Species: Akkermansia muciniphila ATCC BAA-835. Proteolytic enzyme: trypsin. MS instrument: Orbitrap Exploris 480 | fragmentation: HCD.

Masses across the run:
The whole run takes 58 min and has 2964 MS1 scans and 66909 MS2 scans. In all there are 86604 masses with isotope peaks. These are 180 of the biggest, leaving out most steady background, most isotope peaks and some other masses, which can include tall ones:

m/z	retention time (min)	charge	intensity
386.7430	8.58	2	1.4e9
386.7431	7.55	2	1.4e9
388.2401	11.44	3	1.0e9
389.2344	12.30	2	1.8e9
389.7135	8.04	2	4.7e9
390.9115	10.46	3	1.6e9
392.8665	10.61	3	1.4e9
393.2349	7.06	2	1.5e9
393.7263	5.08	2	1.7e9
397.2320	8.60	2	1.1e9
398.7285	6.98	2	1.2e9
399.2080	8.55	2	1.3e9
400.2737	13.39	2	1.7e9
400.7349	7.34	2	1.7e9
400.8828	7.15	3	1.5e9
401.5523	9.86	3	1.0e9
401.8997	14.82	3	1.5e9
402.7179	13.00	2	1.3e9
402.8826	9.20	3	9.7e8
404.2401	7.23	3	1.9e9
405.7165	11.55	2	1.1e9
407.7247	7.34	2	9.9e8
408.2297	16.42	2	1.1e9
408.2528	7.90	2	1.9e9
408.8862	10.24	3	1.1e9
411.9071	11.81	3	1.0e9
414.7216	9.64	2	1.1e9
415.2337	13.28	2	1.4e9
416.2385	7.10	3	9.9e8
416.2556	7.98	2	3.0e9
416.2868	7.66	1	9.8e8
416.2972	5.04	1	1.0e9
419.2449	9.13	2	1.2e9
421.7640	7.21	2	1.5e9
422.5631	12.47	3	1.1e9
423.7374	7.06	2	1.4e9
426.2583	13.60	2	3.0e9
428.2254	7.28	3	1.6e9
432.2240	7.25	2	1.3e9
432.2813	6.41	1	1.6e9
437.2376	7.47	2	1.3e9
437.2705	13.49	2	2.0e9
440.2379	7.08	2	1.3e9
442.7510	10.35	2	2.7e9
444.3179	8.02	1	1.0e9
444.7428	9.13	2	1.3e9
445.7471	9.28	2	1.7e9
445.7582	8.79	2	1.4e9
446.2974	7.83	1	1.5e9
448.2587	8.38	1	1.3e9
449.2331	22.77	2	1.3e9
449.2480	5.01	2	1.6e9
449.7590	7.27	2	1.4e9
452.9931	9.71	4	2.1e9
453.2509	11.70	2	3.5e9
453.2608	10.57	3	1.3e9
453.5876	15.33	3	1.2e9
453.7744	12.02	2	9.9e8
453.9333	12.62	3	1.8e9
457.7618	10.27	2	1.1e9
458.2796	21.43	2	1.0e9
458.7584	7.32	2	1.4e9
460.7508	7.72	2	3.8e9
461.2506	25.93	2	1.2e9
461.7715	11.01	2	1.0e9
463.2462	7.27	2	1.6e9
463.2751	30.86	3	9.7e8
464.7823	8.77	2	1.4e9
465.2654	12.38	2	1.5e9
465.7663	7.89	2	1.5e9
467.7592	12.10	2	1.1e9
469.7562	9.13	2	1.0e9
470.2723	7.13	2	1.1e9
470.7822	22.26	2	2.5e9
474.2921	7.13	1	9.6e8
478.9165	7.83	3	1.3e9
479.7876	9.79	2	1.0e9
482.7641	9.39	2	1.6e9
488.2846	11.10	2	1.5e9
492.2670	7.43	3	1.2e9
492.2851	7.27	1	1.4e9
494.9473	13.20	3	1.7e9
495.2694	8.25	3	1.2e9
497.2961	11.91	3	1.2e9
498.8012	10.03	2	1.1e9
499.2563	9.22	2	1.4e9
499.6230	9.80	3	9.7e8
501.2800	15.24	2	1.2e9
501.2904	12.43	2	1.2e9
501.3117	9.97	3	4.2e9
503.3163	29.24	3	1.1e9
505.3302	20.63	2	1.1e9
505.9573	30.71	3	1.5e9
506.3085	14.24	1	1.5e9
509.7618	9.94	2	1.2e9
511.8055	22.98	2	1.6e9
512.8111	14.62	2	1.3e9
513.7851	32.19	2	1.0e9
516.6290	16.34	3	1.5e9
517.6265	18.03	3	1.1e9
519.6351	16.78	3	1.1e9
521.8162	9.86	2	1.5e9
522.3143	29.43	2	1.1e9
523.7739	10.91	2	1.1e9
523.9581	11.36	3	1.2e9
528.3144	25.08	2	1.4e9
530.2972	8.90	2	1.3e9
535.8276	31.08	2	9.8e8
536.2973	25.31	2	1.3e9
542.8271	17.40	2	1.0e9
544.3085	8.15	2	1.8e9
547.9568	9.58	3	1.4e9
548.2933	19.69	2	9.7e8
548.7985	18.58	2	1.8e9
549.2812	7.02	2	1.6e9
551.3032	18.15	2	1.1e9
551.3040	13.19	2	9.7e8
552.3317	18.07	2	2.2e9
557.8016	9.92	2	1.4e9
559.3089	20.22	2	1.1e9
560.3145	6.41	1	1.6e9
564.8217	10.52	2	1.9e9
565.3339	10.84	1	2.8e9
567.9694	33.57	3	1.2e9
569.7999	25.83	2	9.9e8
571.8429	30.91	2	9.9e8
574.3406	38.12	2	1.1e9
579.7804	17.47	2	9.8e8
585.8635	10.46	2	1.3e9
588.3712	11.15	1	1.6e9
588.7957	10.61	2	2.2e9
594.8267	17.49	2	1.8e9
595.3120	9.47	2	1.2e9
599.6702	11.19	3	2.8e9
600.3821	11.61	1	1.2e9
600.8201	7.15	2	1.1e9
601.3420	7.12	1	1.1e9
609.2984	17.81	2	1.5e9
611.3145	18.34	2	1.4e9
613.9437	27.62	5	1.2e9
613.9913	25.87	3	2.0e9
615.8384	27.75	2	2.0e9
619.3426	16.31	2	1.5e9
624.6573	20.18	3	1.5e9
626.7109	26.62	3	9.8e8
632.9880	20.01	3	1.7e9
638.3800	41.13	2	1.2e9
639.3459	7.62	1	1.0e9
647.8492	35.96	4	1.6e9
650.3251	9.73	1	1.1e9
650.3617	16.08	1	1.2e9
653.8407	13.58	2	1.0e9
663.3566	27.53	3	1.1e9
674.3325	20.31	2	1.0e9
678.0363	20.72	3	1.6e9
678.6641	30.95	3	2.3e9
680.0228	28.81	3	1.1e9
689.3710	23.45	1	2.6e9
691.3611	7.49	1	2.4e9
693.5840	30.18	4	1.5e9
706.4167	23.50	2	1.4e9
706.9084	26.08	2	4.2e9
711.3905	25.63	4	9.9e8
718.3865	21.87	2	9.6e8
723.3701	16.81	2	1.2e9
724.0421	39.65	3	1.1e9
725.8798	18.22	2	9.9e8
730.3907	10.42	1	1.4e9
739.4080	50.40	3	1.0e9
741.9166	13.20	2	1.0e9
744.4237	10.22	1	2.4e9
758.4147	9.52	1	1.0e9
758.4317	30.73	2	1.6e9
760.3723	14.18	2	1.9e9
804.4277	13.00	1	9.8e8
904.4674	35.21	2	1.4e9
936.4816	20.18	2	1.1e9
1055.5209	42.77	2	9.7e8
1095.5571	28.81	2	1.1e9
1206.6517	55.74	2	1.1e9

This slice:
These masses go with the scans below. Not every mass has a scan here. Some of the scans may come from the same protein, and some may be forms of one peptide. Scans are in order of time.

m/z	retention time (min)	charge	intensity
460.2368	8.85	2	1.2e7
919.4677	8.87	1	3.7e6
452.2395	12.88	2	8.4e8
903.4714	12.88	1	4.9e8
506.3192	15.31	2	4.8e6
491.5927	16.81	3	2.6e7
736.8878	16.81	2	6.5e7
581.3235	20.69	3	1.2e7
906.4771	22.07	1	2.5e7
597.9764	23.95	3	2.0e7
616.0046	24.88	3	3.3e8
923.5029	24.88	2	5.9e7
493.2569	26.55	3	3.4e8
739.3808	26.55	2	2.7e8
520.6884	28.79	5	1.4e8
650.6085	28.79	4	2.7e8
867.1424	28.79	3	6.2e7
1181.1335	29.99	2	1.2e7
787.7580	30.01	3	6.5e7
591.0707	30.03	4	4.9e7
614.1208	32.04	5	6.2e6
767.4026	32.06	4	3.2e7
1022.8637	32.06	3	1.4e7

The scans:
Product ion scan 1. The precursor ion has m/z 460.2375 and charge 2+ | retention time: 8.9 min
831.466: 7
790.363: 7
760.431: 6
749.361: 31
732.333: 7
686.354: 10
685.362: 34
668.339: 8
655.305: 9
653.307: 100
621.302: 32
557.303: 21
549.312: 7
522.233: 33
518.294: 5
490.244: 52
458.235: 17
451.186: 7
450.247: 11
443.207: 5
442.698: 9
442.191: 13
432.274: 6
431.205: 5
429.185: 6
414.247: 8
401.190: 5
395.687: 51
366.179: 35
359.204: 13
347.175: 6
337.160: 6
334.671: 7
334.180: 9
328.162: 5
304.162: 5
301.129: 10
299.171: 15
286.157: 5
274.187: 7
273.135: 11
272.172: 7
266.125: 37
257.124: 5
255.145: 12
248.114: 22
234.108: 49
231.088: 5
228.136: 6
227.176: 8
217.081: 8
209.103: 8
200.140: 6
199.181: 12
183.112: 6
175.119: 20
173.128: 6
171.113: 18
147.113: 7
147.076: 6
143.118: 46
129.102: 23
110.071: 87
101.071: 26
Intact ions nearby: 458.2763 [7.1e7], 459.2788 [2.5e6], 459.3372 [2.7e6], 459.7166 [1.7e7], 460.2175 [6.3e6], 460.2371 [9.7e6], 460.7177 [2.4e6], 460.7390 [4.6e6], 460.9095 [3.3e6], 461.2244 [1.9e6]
Proposed sequence: AVQVAM[Oxidation]ER
Match confidence: 99%
Competing matches: none
Source protein: Small ribosomal subunit protein uS3 (rpsC, B2UMT3)
Explained peaks:
| m/z | ion |
|---|---|
| 143.12 | a2 |
| 366.18 | y6-H2O^2 |
| 685.36 | y6-CH4SO |
| 522.23 | y4 |
| 621.30 | y5 |
| 749.36 | y6 |
| 101.07 | imm Q |
| 557.30 | y5-CH4SO |
| 175.12 | y1 |
| 171.11 | b2 |
| 458.24 | y4-CH4SO |
| 299.17 | b3 |
| 732.33 | y6-NH3 |
| 304.16 | y2 |
Probable co-eluting peptide: GAHYMSPR/2 at m/z 459.71, with b3 266.13, y2 272.17, y3 359.20, b4 429.19, y4 490.24, y5 653.31, y6 790.36

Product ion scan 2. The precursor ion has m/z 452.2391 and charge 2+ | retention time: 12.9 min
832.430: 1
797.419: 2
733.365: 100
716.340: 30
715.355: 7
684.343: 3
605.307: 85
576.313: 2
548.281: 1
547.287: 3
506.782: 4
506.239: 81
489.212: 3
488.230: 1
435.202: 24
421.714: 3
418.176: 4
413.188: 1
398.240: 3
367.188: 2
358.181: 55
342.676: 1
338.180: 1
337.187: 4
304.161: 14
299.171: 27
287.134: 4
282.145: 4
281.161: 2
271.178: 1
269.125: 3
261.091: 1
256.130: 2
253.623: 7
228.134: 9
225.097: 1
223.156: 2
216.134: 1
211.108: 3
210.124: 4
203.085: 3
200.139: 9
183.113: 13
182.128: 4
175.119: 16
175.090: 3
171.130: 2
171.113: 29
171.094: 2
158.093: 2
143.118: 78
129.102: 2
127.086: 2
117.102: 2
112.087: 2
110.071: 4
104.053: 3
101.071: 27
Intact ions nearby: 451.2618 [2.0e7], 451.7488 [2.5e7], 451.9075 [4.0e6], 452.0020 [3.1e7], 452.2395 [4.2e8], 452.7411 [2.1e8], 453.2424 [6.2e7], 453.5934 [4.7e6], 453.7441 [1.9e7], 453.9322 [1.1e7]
Relative to scan 1, the neutral mass is about 16.00 Da lighter. The peaks in common include that scan's b2, b3, y1 and y2. Moved by the same mass: scan 1's y4 to 506.24, y5 to 605.31, y6 to 733.37.
Proposed sequence: AVQVAMER
Match confidence: 99%
Competing matches: none
Source protein: Small ribosomal subunit protein uS3 (rpsC, B2UMT3)
Explained peaks:
| m/z | ion |
|---|---|
| 733.37 | y6 |
| 605.31 | y5 |
| 506.24 | y4 |
| 143.12 | a2 |
| 358.18 | y6-H2O^2 |
| 716.34 | y6-NH3 |
| 171.11 | b2 |
| 101.07 | imm Q |
| 299.17 | b3 |
| 435.20 | y3 |
| 175.12 | y1 |
| 304.16 | y2 |
| 200.14 | VQ-CO internal |
| 228.13 | VQ internal |
| 715.36 | y6-H2O |
| 253.62 | y4^2 |
| 287.13 | y2-NH3 |
| 282.15 | b3-NH3 |
| 418.18 | y3-NH3 |
| 489.21 | y4-NH3 |
| 398.24 | b4 |
| 175.09 | AM-CO internal |
| 203.09 | AM internal |
| 104.05 | imm M |
| 281.16 | b3-H2O |
| 158.09 | y1-NH3 |
| 367.19 | y6^2 |
| 112.09 | imm R-NH3 |
| 832.43 | y7 |
| 271.18 | a3 |
| 261.09 | ME internal |
| 488.23 | y4-H2O |

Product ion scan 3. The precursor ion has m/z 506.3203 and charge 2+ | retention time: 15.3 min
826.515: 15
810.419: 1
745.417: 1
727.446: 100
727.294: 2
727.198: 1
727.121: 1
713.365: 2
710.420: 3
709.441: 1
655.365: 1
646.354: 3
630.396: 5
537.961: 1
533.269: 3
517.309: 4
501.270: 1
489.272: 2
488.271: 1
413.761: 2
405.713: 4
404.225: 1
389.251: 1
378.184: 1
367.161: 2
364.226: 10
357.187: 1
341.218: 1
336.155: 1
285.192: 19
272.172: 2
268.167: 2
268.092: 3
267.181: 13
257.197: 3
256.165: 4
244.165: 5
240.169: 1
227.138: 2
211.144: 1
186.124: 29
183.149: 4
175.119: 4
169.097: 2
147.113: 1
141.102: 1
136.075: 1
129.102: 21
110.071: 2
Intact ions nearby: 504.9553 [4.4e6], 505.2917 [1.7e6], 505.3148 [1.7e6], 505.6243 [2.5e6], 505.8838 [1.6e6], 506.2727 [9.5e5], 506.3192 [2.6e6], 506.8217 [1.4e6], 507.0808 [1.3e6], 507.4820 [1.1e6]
Proposed sequence: GKVPLQTLR
Match confidence: 99%
Competing matches: none
Source protein: Small ribosomal subunit protein uS3 (rpsC, B2UMT3)
Explained peaks:
| m/z | ion |
|---|---|
| 727.45 | y6 |
| 186.12 | b2 |
| 285.19 | b3 |
| 826.52 | y7 |
| 267.18 | b3-H2O |
| 364.23 | y6^2 |
| 630.40 | y5 |
| 175.12 | y1 |
| 183.15 | PL-CO internal |
| 517.31 | y4 |
| 257.20 | a3 |
| 710.42 | y6-NH3 |
| 413.76 | y7^2 |
| 268.17 | b3-NH3 |
| 169.10 | b2-NH3 |
| 389.25 | y3 |
| 211.14 | PL internal |
| 709.44 | y6-H2O |

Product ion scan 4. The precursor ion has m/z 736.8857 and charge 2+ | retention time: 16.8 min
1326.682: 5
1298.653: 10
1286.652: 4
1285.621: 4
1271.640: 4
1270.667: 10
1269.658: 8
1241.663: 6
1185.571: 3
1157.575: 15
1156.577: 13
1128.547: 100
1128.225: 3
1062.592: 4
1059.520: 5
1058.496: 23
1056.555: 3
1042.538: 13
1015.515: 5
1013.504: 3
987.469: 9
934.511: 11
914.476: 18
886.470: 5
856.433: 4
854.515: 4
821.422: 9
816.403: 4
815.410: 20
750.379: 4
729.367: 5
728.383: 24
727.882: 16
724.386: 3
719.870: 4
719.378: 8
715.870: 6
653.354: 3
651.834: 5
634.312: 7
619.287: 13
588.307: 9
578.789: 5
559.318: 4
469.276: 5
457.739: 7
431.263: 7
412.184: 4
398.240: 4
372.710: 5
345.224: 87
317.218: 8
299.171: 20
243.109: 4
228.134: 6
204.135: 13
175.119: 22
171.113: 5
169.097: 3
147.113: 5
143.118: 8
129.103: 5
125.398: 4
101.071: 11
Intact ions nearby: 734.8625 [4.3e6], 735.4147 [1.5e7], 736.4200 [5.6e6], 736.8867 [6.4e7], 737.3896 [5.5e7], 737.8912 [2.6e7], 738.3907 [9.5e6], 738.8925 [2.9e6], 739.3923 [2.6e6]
Compared with scan 2, this peptide measures about 569.29 Da heavier. Recurring here: that scan's b2, b3, b4 and y1. Shifted by that mass, divided by the ion's charge: scan 2's y6^2 to 651.83 (y12^2 here).
Proposed sequence: AVQVAMERGADGIR
Match confidence: 99%
Competing matches: none
Source protein: Small ribosomal subunit protein uS3 (rpsC, B2UMT3)
Explained peaks:
| m/z | ion |
|---|---|
| 1128.55 | b11 |
| 345.22 | y3 |
| 728.38 | precursor-H2O^2 iso1 |
| 1058.50 | y10-NH3 |
| 175.12 | y1 |
| 299.17 | b3 |
| 727.88 | precursor-H2O^2 |
| 1157.58 | y11-NH3 |
| 101.07 | imm Q |
| 1298.65 | b13 |
| 987.47 | y9-NH3 |
| 588.31 | y6 |
| 143.12 | a2 |
| 228.13 | VQ internal |
| 171.11 | b2 |
| 469.28 | b5 |
| 729.37 | b7 |
| 651.83 | y12^2 |
| 372.71 | y7^2 |
| 398.24 | b4 |
| 856.43 | y8-NH3 |
| 1285.62 | y12-NH3 |
| 1185.57 | b12 |
Probable co-eluting peptide: RMTTEPVVQNLGK/2 at m/z 736.90, with y1 147.11, y2 204.14, y3 317.22, y4 431.26, y5 559.32, b5 619.29, b7 815.41, y8 854.52, b8 914.48, b9 1042.54, b10 1156.58, b11 1269.66, b12 1326.68

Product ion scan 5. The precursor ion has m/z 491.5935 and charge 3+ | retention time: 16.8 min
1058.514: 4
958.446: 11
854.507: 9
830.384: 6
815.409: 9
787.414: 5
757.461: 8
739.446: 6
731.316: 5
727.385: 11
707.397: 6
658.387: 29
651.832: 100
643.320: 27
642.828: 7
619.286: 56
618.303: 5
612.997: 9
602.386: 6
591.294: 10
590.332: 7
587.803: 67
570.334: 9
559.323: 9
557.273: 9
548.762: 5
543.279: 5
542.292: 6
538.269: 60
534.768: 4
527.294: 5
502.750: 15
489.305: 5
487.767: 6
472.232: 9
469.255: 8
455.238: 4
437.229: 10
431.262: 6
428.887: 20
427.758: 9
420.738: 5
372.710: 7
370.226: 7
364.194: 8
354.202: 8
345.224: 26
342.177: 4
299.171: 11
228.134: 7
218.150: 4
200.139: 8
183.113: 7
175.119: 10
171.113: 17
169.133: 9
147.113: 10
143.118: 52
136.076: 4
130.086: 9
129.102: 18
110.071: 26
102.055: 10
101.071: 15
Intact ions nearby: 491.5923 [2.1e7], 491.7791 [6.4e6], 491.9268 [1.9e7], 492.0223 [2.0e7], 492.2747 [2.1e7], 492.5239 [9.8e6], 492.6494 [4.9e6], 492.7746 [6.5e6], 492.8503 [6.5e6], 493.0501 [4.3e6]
Same neutral mass as scan 4, in a different charge state and at about the same time. The peaks in common include scan 4's b2, b3, y1, y3, y7^2 and y12^2.
Proposed sequence: AVQVAMERGADGIR
Match confidence: 99%
Competing matches: none
Source protein: Small ribosomal subunit protein uS3 (rpsC, B2UMT3)
Explained peaks:
| m/z | ion |
|---|---|
| 651.83 | y12^2 |
| 587.80 | y11^2 |
| 538.27 | y10^2 |
| 143.12 | a2 |
| 643.32 | y12-NH3^2 |
| 345.22 | y3 |
| 171.11 | b2 |
| 502.75 | y9^2 |
| 101.07 | imm Q |
| 299.17 | b3 |
| 727.39 | y7-NH3 |
| 102.06 | imm E |
| 175.12 | y1 |
| 437.23 | y8^2 |
| 364.19 | y7-NH3^2 |
| 200.14 | VQ-CO internal |
| 642.83 | y12-H2O^2 |
| 228.13 | VQ internal |
| 372.71 | y7^2 |
Probable co-eluting peptide: RMTTEPVVQNLGK/3 at m/z 491.60, with y1 147.11, y4 431.26, y5 559.32, b5 619.29, y6 658.39, y7 757.46, b7 815.41, y8 854.51

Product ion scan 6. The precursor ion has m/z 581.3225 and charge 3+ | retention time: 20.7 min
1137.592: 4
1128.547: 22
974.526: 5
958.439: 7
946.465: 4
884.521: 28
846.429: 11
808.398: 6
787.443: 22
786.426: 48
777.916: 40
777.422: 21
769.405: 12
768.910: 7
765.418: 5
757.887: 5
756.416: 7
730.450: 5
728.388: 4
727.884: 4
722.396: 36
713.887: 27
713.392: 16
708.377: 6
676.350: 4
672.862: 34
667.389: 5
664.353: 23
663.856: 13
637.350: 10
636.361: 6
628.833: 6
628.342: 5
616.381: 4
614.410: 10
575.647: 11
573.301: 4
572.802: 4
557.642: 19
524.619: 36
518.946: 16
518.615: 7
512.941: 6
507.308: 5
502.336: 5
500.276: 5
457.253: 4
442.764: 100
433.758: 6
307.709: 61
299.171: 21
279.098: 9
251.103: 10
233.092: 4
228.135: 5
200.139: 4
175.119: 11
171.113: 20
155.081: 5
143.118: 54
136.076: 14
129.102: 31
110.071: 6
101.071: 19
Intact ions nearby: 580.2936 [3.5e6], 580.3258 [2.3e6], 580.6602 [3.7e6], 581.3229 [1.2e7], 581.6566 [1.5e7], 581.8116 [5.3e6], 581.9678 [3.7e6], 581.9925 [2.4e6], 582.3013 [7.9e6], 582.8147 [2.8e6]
Against scan 5, the neutral mass is about 269.19 Da heavier. Recurring here: scan 5's b2, b3 and y1. Moved by the same mass, divided by the ion's charge: scan 5's y3 to 614.41 (y5 here), y9^2 to 637.35 (y11^2 here), y10^2 to 672.86 (y12^2 here), y11^2 to 722.40 (y13^2 here), y12^2 to 786.43 (y14^2 here).
Proposed sequence: AVQVAMERGADGIRIR
Match confidence: 99%
Competing matches: none
Source protein: Small ribosomal subunit protein uS3 (rpsC, B2UMT3)
Explained peaks:
| m/z | ion |
|---|---|
| 307.71 | y5^2 |
| 143.12 | a2 |
| 786.43 | y14^2 |
| 777.92 | y14-NH3^2 |
| 524.62 | y14^3 |
| 722.40 | y13^2 |
| 672.86 | y12^2 |
| 713.89 | y13-NH3^2 |
| 664.35 | y12-NH3^2 |
| 1128.55 | b11 |
| 299.17 | b3 |
| 777.42 | y14-H2O^2 |
| 171.11 | b2 |
| 557.64 | y15^3 |
| 101.07 | imm Q |
| 713.39 | y13-H2O^2 |
| 663.86 | y12-H2O^2 |
| 175.12 | y1 |
| 575.65 | precursor-NH3^3 |
| 637.35 | y11^2 |
| 614.41 | y5 |
| 628.83 | y11-NH3^2 |
| 228.14 | VQ internal |
| 628.34 | y11-H2O^2 |
| 728.39 | b14^2 iso1 |
| 200.14 | VQ-CO internal |
| 727.88 | b14^2 |
Probable co-eluting peptide: KTYDVYKDDTLLNR/3 at m/z 581.97, with y5 616.38, y7 846.43, y8 974.53, y9 1137.59

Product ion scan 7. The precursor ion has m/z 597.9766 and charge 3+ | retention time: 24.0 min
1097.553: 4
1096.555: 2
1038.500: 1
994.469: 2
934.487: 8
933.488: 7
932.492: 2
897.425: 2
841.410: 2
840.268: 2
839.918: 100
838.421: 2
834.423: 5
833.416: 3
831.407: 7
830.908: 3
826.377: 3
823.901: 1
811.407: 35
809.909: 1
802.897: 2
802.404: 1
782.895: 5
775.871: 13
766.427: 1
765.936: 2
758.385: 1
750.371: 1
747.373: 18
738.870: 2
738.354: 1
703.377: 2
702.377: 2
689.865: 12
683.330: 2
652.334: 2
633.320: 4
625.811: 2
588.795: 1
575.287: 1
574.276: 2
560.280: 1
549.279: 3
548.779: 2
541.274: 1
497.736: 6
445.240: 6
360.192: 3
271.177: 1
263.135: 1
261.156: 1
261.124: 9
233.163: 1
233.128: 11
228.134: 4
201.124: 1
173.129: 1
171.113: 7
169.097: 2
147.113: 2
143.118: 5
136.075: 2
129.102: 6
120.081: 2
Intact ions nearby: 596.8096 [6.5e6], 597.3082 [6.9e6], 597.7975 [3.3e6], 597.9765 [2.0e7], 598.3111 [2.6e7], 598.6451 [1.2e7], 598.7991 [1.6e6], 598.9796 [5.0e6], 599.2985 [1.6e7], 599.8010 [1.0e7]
Proposed sequence: LGGADIARAEWYREGK
Match confidence: 99%
Competing matches: none
Source protein: Small ribosomal subunit protein uS3 (rpsC, B2UMT3)
Explained peaks:
| m/z | ion |
|---|---|
| 839.92 | y15^2 |
| 811.41 | y14^2 |
| 747.37 | y12^2 |
| 689.87 | y11^2 |
| 171.11 | b2 |
| 831.41 | y15-NH3^2 |
| 129.10 | y1-H2O |
| 782.90 | y13^2 |
| 143.12 | a2 |
| 633.32 | y10^2 |
| 228.13 | b3 |
| 830.91 | y15-H2O^2 |
| 147.11 | y1 |
| 838.42 | y6 |
| 802.90 | y14-NH3^2 |
| 136.08 | imm Y |
| 738.87 | y12-NH3^2 |
| 652.33 | y5 |
| 541.27 | y14^3 |
| 588.80 | y9-H2O^2 |
| 560.28 | y15^3 |
| 802.40 | y14-H2O^2 |
| 1038.50 | y8 |

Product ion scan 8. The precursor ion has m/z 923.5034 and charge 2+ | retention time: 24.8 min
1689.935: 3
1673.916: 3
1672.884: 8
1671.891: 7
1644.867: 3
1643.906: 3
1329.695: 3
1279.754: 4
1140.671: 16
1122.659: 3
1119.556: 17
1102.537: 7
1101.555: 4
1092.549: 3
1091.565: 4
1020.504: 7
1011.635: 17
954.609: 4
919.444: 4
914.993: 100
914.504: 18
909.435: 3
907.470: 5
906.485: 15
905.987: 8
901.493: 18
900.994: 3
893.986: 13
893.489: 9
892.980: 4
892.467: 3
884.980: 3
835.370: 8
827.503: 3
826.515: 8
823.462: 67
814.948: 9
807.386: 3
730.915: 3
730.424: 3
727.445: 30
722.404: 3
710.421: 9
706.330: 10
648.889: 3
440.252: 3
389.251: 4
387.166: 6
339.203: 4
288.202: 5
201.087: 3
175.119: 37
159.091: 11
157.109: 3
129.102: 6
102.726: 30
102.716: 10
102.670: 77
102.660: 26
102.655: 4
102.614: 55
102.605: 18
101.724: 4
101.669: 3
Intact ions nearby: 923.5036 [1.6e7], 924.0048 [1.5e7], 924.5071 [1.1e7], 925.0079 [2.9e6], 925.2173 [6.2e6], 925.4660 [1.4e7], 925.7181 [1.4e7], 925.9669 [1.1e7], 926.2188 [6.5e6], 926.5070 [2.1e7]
Relative to scan 3, the neutral mass is about 834.37 Da heavier. Shared peaks include that scan's y1, y3, y6 and y7. Shifted by that mass: scan 3's b3 to 1119.56 (b9 here).
Proposed sequence: AEWYREGKVPLQTLR
Match confidence: 99%
Competing matches: none
Source protein: Small ribosomal subunit protein uS3 (rpsC, B2UMT3)
Explained peaks:
| m/z | ion |
|---|---|
| 914.99 | precursor-NH3^2 |
| 823.46 | y13^2 |
| 175.12 | y1 |
| 727.45 | y6 |
| 914.50 | precursor-H2O^2 |
| 1011.64 | y9 |
| 1119.56 | b9 |
| 1140.67 | y10 |
| 159.09 | imm W |
| 706.33 | b5 |
| 710.42 | y6-NH3 |
| 814.95 | y13-NH3^2 |
| 835.37 | b6 |
| 826.52 | y7 |
| 1672.88 | b14 iso1 |
| 1102.54 | b9-NH3 |
| 1671.89 | b14 |
| 387.17 | b3 |
| 288.20 | y2 |
| 1091.57 | a9 |
| 389.25 | y3 |
| 1279.75 | y11-NH3 |
| 954.61 | y8 |
| 339.20 | PLQ internal |
| 1101.56 | b9-H2O |
| 730.42 | y12^2 |
| 1122.66 | y10-H2O |
| 648.89 | y11^2 |
| 1329.70 | b11 |
| 157.11 | y1-H2O |
| 201.09 | b2 |
| 440.25 | PLQT internal |

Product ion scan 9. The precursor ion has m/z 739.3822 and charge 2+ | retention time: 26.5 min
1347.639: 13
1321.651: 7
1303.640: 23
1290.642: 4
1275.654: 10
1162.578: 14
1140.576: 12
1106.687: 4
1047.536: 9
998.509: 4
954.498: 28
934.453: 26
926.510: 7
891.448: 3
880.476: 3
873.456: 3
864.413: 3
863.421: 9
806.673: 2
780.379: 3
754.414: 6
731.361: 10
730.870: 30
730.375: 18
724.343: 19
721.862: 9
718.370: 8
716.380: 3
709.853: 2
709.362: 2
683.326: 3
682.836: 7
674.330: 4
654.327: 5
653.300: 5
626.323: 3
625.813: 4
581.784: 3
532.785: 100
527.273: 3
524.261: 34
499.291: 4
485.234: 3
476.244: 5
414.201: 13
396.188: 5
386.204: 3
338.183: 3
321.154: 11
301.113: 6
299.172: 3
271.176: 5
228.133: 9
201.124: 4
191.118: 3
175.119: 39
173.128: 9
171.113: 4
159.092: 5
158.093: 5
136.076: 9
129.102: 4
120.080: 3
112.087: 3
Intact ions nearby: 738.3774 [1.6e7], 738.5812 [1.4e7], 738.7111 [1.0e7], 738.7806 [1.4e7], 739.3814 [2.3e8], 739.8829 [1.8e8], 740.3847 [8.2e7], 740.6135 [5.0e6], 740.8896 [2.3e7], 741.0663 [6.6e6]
Relative to scan 7, this peptide measures about 314.16 Da lighter. The peaks in common include scan 7's b2 and b3. Moved by the same mass, divided by the ion's charge: scan 7's y5 to 338.18 (y2 here), y6 to 524.26 (y3 here), y8 to 724.34 (y5 here), y10^2 to 476.24 (y7^2 here), y11^2 to 532.79 (y8^2 here).
Proposed sequence: LGGADIARAEWYR
Match confidence: 99%
Competing matches: none
Source protein: Small ribosomal subunit protein uS3 (rpsC, B2UMT3)
Explained peaks:
| m/z | ion |
|---|---|
| 532.79 | y8^2 |
| 175.12 | y1 |
| 524.26 | y3 |
| 730.87 | precursor-NH3^2 |
| 954.50 | b10 |
| 934.45 | y7-NH3 |
| 1303.64 | b12 |
| 724.34 | y5 |
| 730.38 | precursor-H2O^2 |
| 1162.58 | y9-NH3 |
| 414.20 | b5 |
| 1347.64 | y12-NH3 |
| 1140.58 | b11 |
| 321.15 | y2-NH3 |
| 1275.65 | a12 |
| 1047.54 | y8-NH3 |
| 863.42 | y6-NH3 |
| 228.13 | b3 |
| 136.08 | imm Y |
| 682.84 | y12^2 |
| 926.51 | a10 |
| 301.11 | GGAD internal |
| 754.41 | b8 |
| 654.33 | y11^2 |
| 396.19 | b5-H2O |
| 476.24 | y7^2 |
| 271.18 | a4 |
| 159.09 | imm W |
| 653.30 | y4 |
| 158.09 | y1-NH3 |
| 1290.64 | y11-NH3 |
| 171.11 | b2 |
| 625.81 | y10^2 |
| 674.33 | y12-NH3^2 |
| 386.20 | a5 |
| 299.17 | b4 |
| 112.09 | imm R-NH3 |
| 581.78 | y9-NH3^2 |
| 527.27 | b6 |
| 338.18 | y2 |

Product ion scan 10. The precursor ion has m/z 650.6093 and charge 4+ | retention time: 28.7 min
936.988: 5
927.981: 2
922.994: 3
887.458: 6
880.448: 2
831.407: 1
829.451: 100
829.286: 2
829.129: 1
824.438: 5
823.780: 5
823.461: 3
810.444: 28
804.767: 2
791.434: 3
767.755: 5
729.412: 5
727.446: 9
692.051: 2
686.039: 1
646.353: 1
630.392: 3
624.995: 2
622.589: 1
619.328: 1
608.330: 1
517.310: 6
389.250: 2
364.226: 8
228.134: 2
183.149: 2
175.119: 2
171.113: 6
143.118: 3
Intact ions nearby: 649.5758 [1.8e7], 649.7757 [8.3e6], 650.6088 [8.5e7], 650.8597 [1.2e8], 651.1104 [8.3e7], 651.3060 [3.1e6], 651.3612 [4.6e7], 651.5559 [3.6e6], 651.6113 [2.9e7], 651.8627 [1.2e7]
Compared with scan 8, the neutral mass is about 753.42 Da heavier. Shared peaks include that scan's y1, y3, y6 and y13^2.
Proposed sequence: LGGADIARAEWYREGKVPLQTLR
Match confidence: 99%
Competing matches: none
Source protein: Small ribosomal subunit protein uS3 (rpsC, B2UMT3)
Explained peaks:
| m/z | ion |
|---|---|
| 829.45 | y22^3 |
| 810.44 | y21^3 |
| 727.45 | y6 |
| 364.23 | y6^2 |
| 171.11 | b2 |
| 517.31 | y4 |
| 887.46 | b16^2 |
| 729.41 | y18^3 |
| 936.99 | b17^2 |
| 767.76 | y19^3 |
| 791.43 | y20^3 |
| 143.12 | a2 |
| 823.46 | y13^2 |
| 630.39 | y5 |
| 228.13 | b3 |
| 389.25 | y3 |
| 625.00 | b17^3 |
| 175.12 | y1 |
| 927.98 | b17-H2O^2 |
| 646.35 | precursor-NH3^4 |

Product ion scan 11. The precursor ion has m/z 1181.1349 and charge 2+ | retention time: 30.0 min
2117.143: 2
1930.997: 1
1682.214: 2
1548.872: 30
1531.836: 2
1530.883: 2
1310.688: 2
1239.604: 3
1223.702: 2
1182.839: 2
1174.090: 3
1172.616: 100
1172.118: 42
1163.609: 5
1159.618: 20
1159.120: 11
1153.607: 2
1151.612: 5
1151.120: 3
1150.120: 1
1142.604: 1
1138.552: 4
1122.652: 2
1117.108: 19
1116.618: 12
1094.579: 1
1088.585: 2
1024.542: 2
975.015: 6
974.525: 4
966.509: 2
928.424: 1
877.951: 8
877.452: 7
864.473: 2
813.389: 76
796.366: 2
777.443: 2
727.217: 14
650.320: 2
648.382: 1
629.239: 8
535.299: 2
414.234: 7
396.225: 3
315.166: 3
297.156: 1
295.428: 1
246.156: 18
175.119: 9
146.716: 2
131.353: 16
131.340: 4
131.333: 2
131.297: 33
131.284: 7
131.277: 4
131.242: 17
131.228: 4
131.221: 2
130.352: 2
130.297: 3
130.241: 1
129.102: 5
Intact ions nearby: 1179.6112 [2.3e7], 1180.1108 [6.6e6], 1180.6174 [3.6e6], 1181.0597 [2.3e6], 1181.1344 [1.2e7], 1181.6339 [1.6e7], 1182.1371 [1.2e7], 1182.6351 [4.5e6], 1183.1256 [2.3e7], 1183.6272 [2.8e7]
Proposed sequence: EGKVPLQTLRTPIDYGFAEAR
Match confidence: 99%
Competing matches: none
Source protein: Small ribosomal subunit protein uS3 (rpsC, B2UMT3)
Explained peaks:
| m/z | ion |
|---|---|
| 1172.62 | precursor-NH3^2 |
| 813.39 | y7 |
| 1172.12 | precursor-H2O^2 |
| 1548.87 | b14 |
| 246.16 | y2 |
| 1116.62 | y20^2 |
| 175.12 | y1 |
| 414.23 | b4 |
| 1138.55 | y10 |
| 974.53 | y17^2 |
| 1239.60 | y11 |
| 315.17 | b3 |
| 396.23 | b4-H2O |
| 1531.84 | b14-NH3 |
| 1530.88 | b14-H2O |
| 1122.65 | b10 |
| 650.32 | y6 |
| 796.37 | y7-NH3 |
| 1223.70 | b11 |
| 1931.00 | y17-NH3 |
| 928.42 | y8 |
| 297.16 | b3-H2O |

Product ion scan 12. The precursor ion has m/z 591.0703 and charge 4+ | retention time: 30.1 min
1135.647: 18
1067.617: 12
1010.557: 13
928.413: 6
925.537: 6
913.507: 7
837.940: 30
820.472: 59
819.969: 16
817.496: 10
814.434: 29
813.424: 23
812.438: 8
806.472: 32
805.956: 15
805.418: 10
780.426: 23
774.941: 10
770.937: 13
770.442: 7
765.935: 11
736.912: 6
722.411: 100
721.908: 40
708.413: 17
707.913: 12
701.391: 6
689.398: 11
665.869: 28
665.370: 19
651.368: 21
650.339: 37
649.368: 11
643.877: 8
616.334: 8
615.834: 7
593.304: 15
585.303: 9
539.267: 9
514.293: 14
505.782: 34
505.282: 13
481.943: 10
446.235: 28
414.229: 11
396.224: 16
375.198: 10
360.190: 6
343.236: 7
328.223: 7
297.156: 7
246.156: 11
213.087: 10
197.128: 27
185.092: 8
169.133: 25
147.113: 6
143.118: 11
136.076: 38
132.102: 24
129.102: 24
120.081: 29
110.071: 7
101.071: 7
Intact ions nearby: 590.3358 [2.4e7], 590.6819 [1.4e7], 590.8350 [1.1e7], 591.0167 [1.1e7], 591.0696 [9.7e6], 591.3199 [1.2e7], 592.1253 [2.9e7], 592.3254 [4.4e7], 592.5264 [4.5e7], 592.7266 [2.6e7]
Proposed sequence: EGKVPLQTLRTPIDYGFAEAR
Match confidence: 90%
Competing matches: none
Source protein: Small ribosomal subunit protein uS3 (rpsC, B2UMT3)
Explained peaks:
| m/z | ion |
|---|---|
| 136.08 | imm Y |
| 120.08 | imm F |
| 446.24 | y4 |
| 396.22 | b4-H2O |
| 593.30 | y5 |
| 765.94 | b14-H2O^2 |
| 246.16 | y2 |
| 774.94 | b14^2 |
| 805.42 | y14^2 |
| 375.20 | y3 |
| 297.16 | y5^2 |
| 101.07 | imm Q |
| 928.41 | y8 |

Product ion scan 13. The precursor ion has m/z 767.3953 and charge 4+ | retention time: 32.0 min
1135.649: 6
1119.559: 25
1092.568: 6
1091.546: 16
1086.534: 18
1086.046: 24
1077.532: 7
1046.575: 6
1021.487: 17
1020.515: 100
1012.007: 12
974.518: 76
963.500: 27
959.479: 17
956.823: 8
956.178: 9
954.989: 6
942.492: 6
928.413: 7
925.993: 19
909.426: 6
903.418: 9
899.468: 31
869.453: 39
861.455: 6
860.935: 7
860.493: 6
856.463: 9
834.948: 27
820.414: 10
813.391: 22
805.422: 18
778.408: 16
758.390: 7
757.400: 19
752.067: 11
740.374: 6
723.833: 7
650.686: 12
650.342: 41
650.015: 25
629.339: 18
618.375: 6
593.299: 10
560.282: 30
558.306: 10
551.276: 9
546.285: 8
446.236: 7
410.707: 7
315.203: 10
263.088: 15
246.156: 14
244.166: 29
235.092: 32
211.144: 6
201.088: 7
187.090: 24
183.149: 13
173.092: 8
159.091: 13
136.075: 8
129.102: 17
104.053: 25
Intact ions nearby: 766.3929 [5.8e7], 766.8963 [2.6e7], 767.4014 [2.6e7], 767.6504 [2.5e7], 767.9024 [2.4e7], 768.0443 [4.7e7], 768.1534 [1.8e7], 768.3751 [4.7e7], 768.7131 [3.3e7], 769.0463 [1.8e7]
Relative to scan 11, this peptide measures about 705.30 Da heavier. Recurring here: scan 11's y2, y7, y8 and y17^2.
Proposed sequence: AEWYREGKVPLQTLRTPIDYGFAEAR
Match confidence: 90%
Competing matches: none
Source protein: Small ribosomal subunit protein uS3 (rpsC, B2UMT3)
Explained peaks:
| m/z | ion |
|---|---|
| 974.52 | y17^2 |
| 869.45 | y15^2 |
| 560.28 | b9^2 |
| 650.02 | y17^3 |
| 1119.56 | b9 |
| 813.39 | y7 |
| 925.99 | y16^2 |
| 805.42 | y14^2 |
| 246.16 | y2 |
| 159.09 | imm W |
| 752.07 | b19^3 |
| 593.30 | y5 |
| 956.18 | y24^3 |
| 551.28 | b9-H2O^2 |
| 136.08 | imm Y |
| 173.09 | a2 |
| 928.41 | y8 |
| 201.09 | b2 |
| 860.94 | y15-NH3^2 |
| 446.24 | y4 |
Probable co-eluting peptide: MMNQELRPETLCVQAGWAPK/3 at m/z 768.04, with y2 244.17, b2 263.09, y3 315.20, y5 558.31, y6 629.34, y7 757.40, y8 856.46, b7 903.42, y9 959.48

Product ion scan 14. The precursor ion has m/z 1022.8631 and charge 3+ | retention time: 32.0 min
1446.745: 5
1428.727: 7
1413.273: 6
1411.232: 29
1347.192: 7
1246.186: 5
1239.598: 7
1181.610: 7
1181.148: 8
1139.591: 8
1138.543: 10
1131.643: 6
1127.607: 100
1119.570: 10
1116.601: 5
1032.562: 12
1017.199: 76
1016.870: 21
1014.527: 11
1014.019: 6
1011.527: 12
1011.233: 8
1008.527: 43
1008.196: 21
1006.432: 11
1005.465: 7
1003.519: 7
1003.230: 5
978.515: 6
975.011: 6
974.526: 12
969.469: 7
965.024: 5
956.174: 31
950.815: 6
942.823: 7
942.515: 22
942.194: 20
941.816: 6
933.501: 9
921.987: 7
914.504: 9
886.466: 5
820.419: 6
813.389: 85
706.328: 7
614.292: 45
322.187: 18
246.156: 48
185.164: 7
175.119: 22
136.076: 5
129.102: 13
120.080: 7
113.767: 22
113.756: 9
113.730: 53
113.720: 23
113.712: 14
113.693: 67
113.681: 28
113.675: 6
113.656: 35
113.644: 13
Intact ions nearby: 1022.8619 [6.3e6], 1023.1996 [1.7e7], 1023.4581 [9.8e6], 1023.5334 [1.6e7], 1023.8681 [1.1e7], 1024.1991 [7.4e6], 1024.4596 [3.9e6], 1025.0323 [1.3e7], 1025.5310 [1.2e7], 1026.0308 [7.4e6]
Same neutral mass as scan 13, at another charge and at about the same time. Recurring here: scan 13's b9, y2, y7, y17^2 and y24^3.
Proposed sequence: AEWYREGKVPLQTLRTPIDYGFAEAR
Match confidence: 90%
Competing matches: none
Source protein: Small ribosomal subunit protein uS3 (rpsC, B2UMT3)
Explained peaks:
| m/z | ion |
|---|---|
| 1127.61 | b19^2 |
| 813.39 | y7 |
| 1017.20 | precursor-NH3^3 |
| 246.16 | y2 |
| 956.17 | y24^3 |
| 1411.23 | b24^2 |
| 175.12 | y1 |
| 1016.87 | precursor-H2O^3 |
| 974.53 | y17^2 |
| 1119.57 | b9 |
| 1138.54 | y10 |
| 914.50 | b15^2 |
| 1181.15 | y21^2 |
| 1239.60 | y11 |
| 120.08 | imm F |
| 706.33 | b5 |
| 1446.75 | b25^2 |
| 1116.60 | y20^2 |
| 965.02 | b16^2 |
| 136.08 | imm Y |

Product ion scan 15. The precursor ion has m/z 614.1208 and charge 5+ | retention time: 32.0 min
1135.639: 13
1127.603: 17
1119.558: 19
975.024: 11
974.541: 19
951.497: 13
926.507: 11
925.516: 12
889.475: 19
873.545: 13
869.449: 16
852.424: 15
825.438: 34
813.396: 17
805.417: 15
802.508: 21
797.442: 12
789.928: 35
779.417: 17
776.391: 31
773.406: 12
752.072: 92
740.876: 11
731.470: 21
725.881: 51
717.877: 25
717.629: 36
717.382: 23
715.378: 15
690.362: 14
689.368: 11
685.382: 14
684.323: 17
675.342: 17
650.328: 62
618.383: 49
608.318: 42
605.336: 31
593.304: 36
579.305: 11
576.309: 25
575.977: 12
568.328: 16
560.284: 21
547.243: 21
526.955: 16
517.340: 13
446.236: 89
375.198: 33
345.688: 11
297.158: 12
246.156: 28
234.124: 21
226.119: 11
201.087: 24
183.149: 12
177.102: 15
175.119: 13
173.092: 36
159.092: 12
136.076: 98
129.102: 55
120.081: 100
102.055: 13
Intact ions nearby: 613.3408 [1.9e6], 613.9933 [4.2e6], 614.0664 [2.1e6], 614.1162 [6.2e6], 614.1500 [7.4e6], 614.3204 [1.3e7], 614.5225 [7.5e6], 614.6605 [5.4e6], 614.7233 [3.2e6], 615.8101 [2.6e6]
Same neutral mass as scan 14, at another charge and at about the same time. Shared peaks include that scan's b9, b19^2, y1, y2 and y7.
Proposed sequence: AEWYREGKVPLQTLRTPIDYGFAEAR
Match confidence: 90%
Competing matches: none
Source protein: Small ribosomal subunit protein uS3 (rpsC, B2UMT3)
Explained peaks:
| m/z | ion |
|---|---|
| 120.08 | imm F |
| 136.08 | imm Y |
| 752.07 | b19^3 |
| 446.24 | y4 |
| 650.33 | y6 |
| 173.09 | a2 |
| 593.30 | y5 |
| 825.44 | b21^3 |
| 375.20 | y3 |
| 246.16 | y2 |
| 201.09 | b2 |
| 560.28 | b9^2 |
| 1119.56 | b9 |
| 1127.60 | b19^2 |
| 813.40 | y7 |
| 869.45 | y15^2 |
| 805.42 | y14^2 |
| 175.12 | y1 |
| 102.06 | imm E |
| 159.09 | imm W |
| 297.16 | y5^2 |
Probable co-eluting peptide: NFKAEVYVLTKEEGGR/3 at m/z 613.99, with y5 547.24, y6 675.34, y7 776.39, b7 852.42, y8 889.48, b8 951.50

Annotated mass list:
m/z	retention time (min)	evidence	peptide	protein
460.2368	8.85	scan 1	AVQVAM[Oxidation]ER	rpsC
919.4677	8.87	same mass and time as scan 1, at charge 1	AVQVAM[Oxidation]ER	rpsC
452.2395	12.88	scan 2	AVQVAMER	rpsC
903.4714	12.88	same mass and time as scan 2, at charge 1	AVQVAMER	rpsC
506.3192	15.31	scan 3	GKVPLQTLR	rpsC
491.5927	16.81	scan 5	AVQVAMERGADGIR	rpsC
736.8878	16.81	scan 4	AVQVAMERGADGIR	rpsC
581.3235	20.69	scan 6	AVQVAMERGADGIRIR	rpsC
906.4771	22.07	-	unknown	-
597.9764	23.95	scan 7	LGGADIARAEWYREGK	rpsC
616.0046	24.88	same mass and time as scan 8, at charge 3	AEWYREGKVPLQTLR	rpsC
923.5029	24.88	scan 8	AEWYREGKVPLQTLR	rpsC
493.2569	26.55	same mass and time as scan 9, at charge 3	LGGADIARAEWYR	rpsC
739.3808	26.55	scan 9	LGGADIARAEWYR	rpsC
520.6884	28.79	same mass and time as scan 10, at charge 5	LGGADIARAEWYREGKVPLQTLR	rpsC
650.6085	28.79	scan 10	LGGADIARAEWYREGKVPLQTLR	rpsC
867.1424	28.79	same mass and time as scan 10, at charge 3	LGGADIARAEWYREGKVPLQTLR	rpsC
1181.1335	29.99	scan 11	EGKVPLQTLRTPIDYGFAEAR	rpsC
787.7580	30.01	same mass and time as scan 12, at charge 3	EGKVPLQTLRTPIDYGFAEAR	rpsC
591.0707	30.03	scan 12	EGKVPLQTLRTPIDYGFAEAR	rpsC
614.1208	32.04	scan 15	AEWYREGKVPLQTLRTPIDYGFAEAR	rpsC
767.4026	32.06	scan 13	AEWYREGKVPLQTLRTPIDYGFAEAR	rpsC
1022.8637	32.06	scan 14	AEWYREGKVPLQTLRTPIDYGFAEAR	rpsC

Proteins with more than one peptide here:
- Scans 1, 2, 3, 4, 5, 6, 7, 8, 9, 10, 11, 12, 13, 14 and 15: 10 peptides of Small ribosomal subunit protein uS3 (rpsC, B2UMT3). These scans cover residues 139-154 and 159-192 of its 229 residues.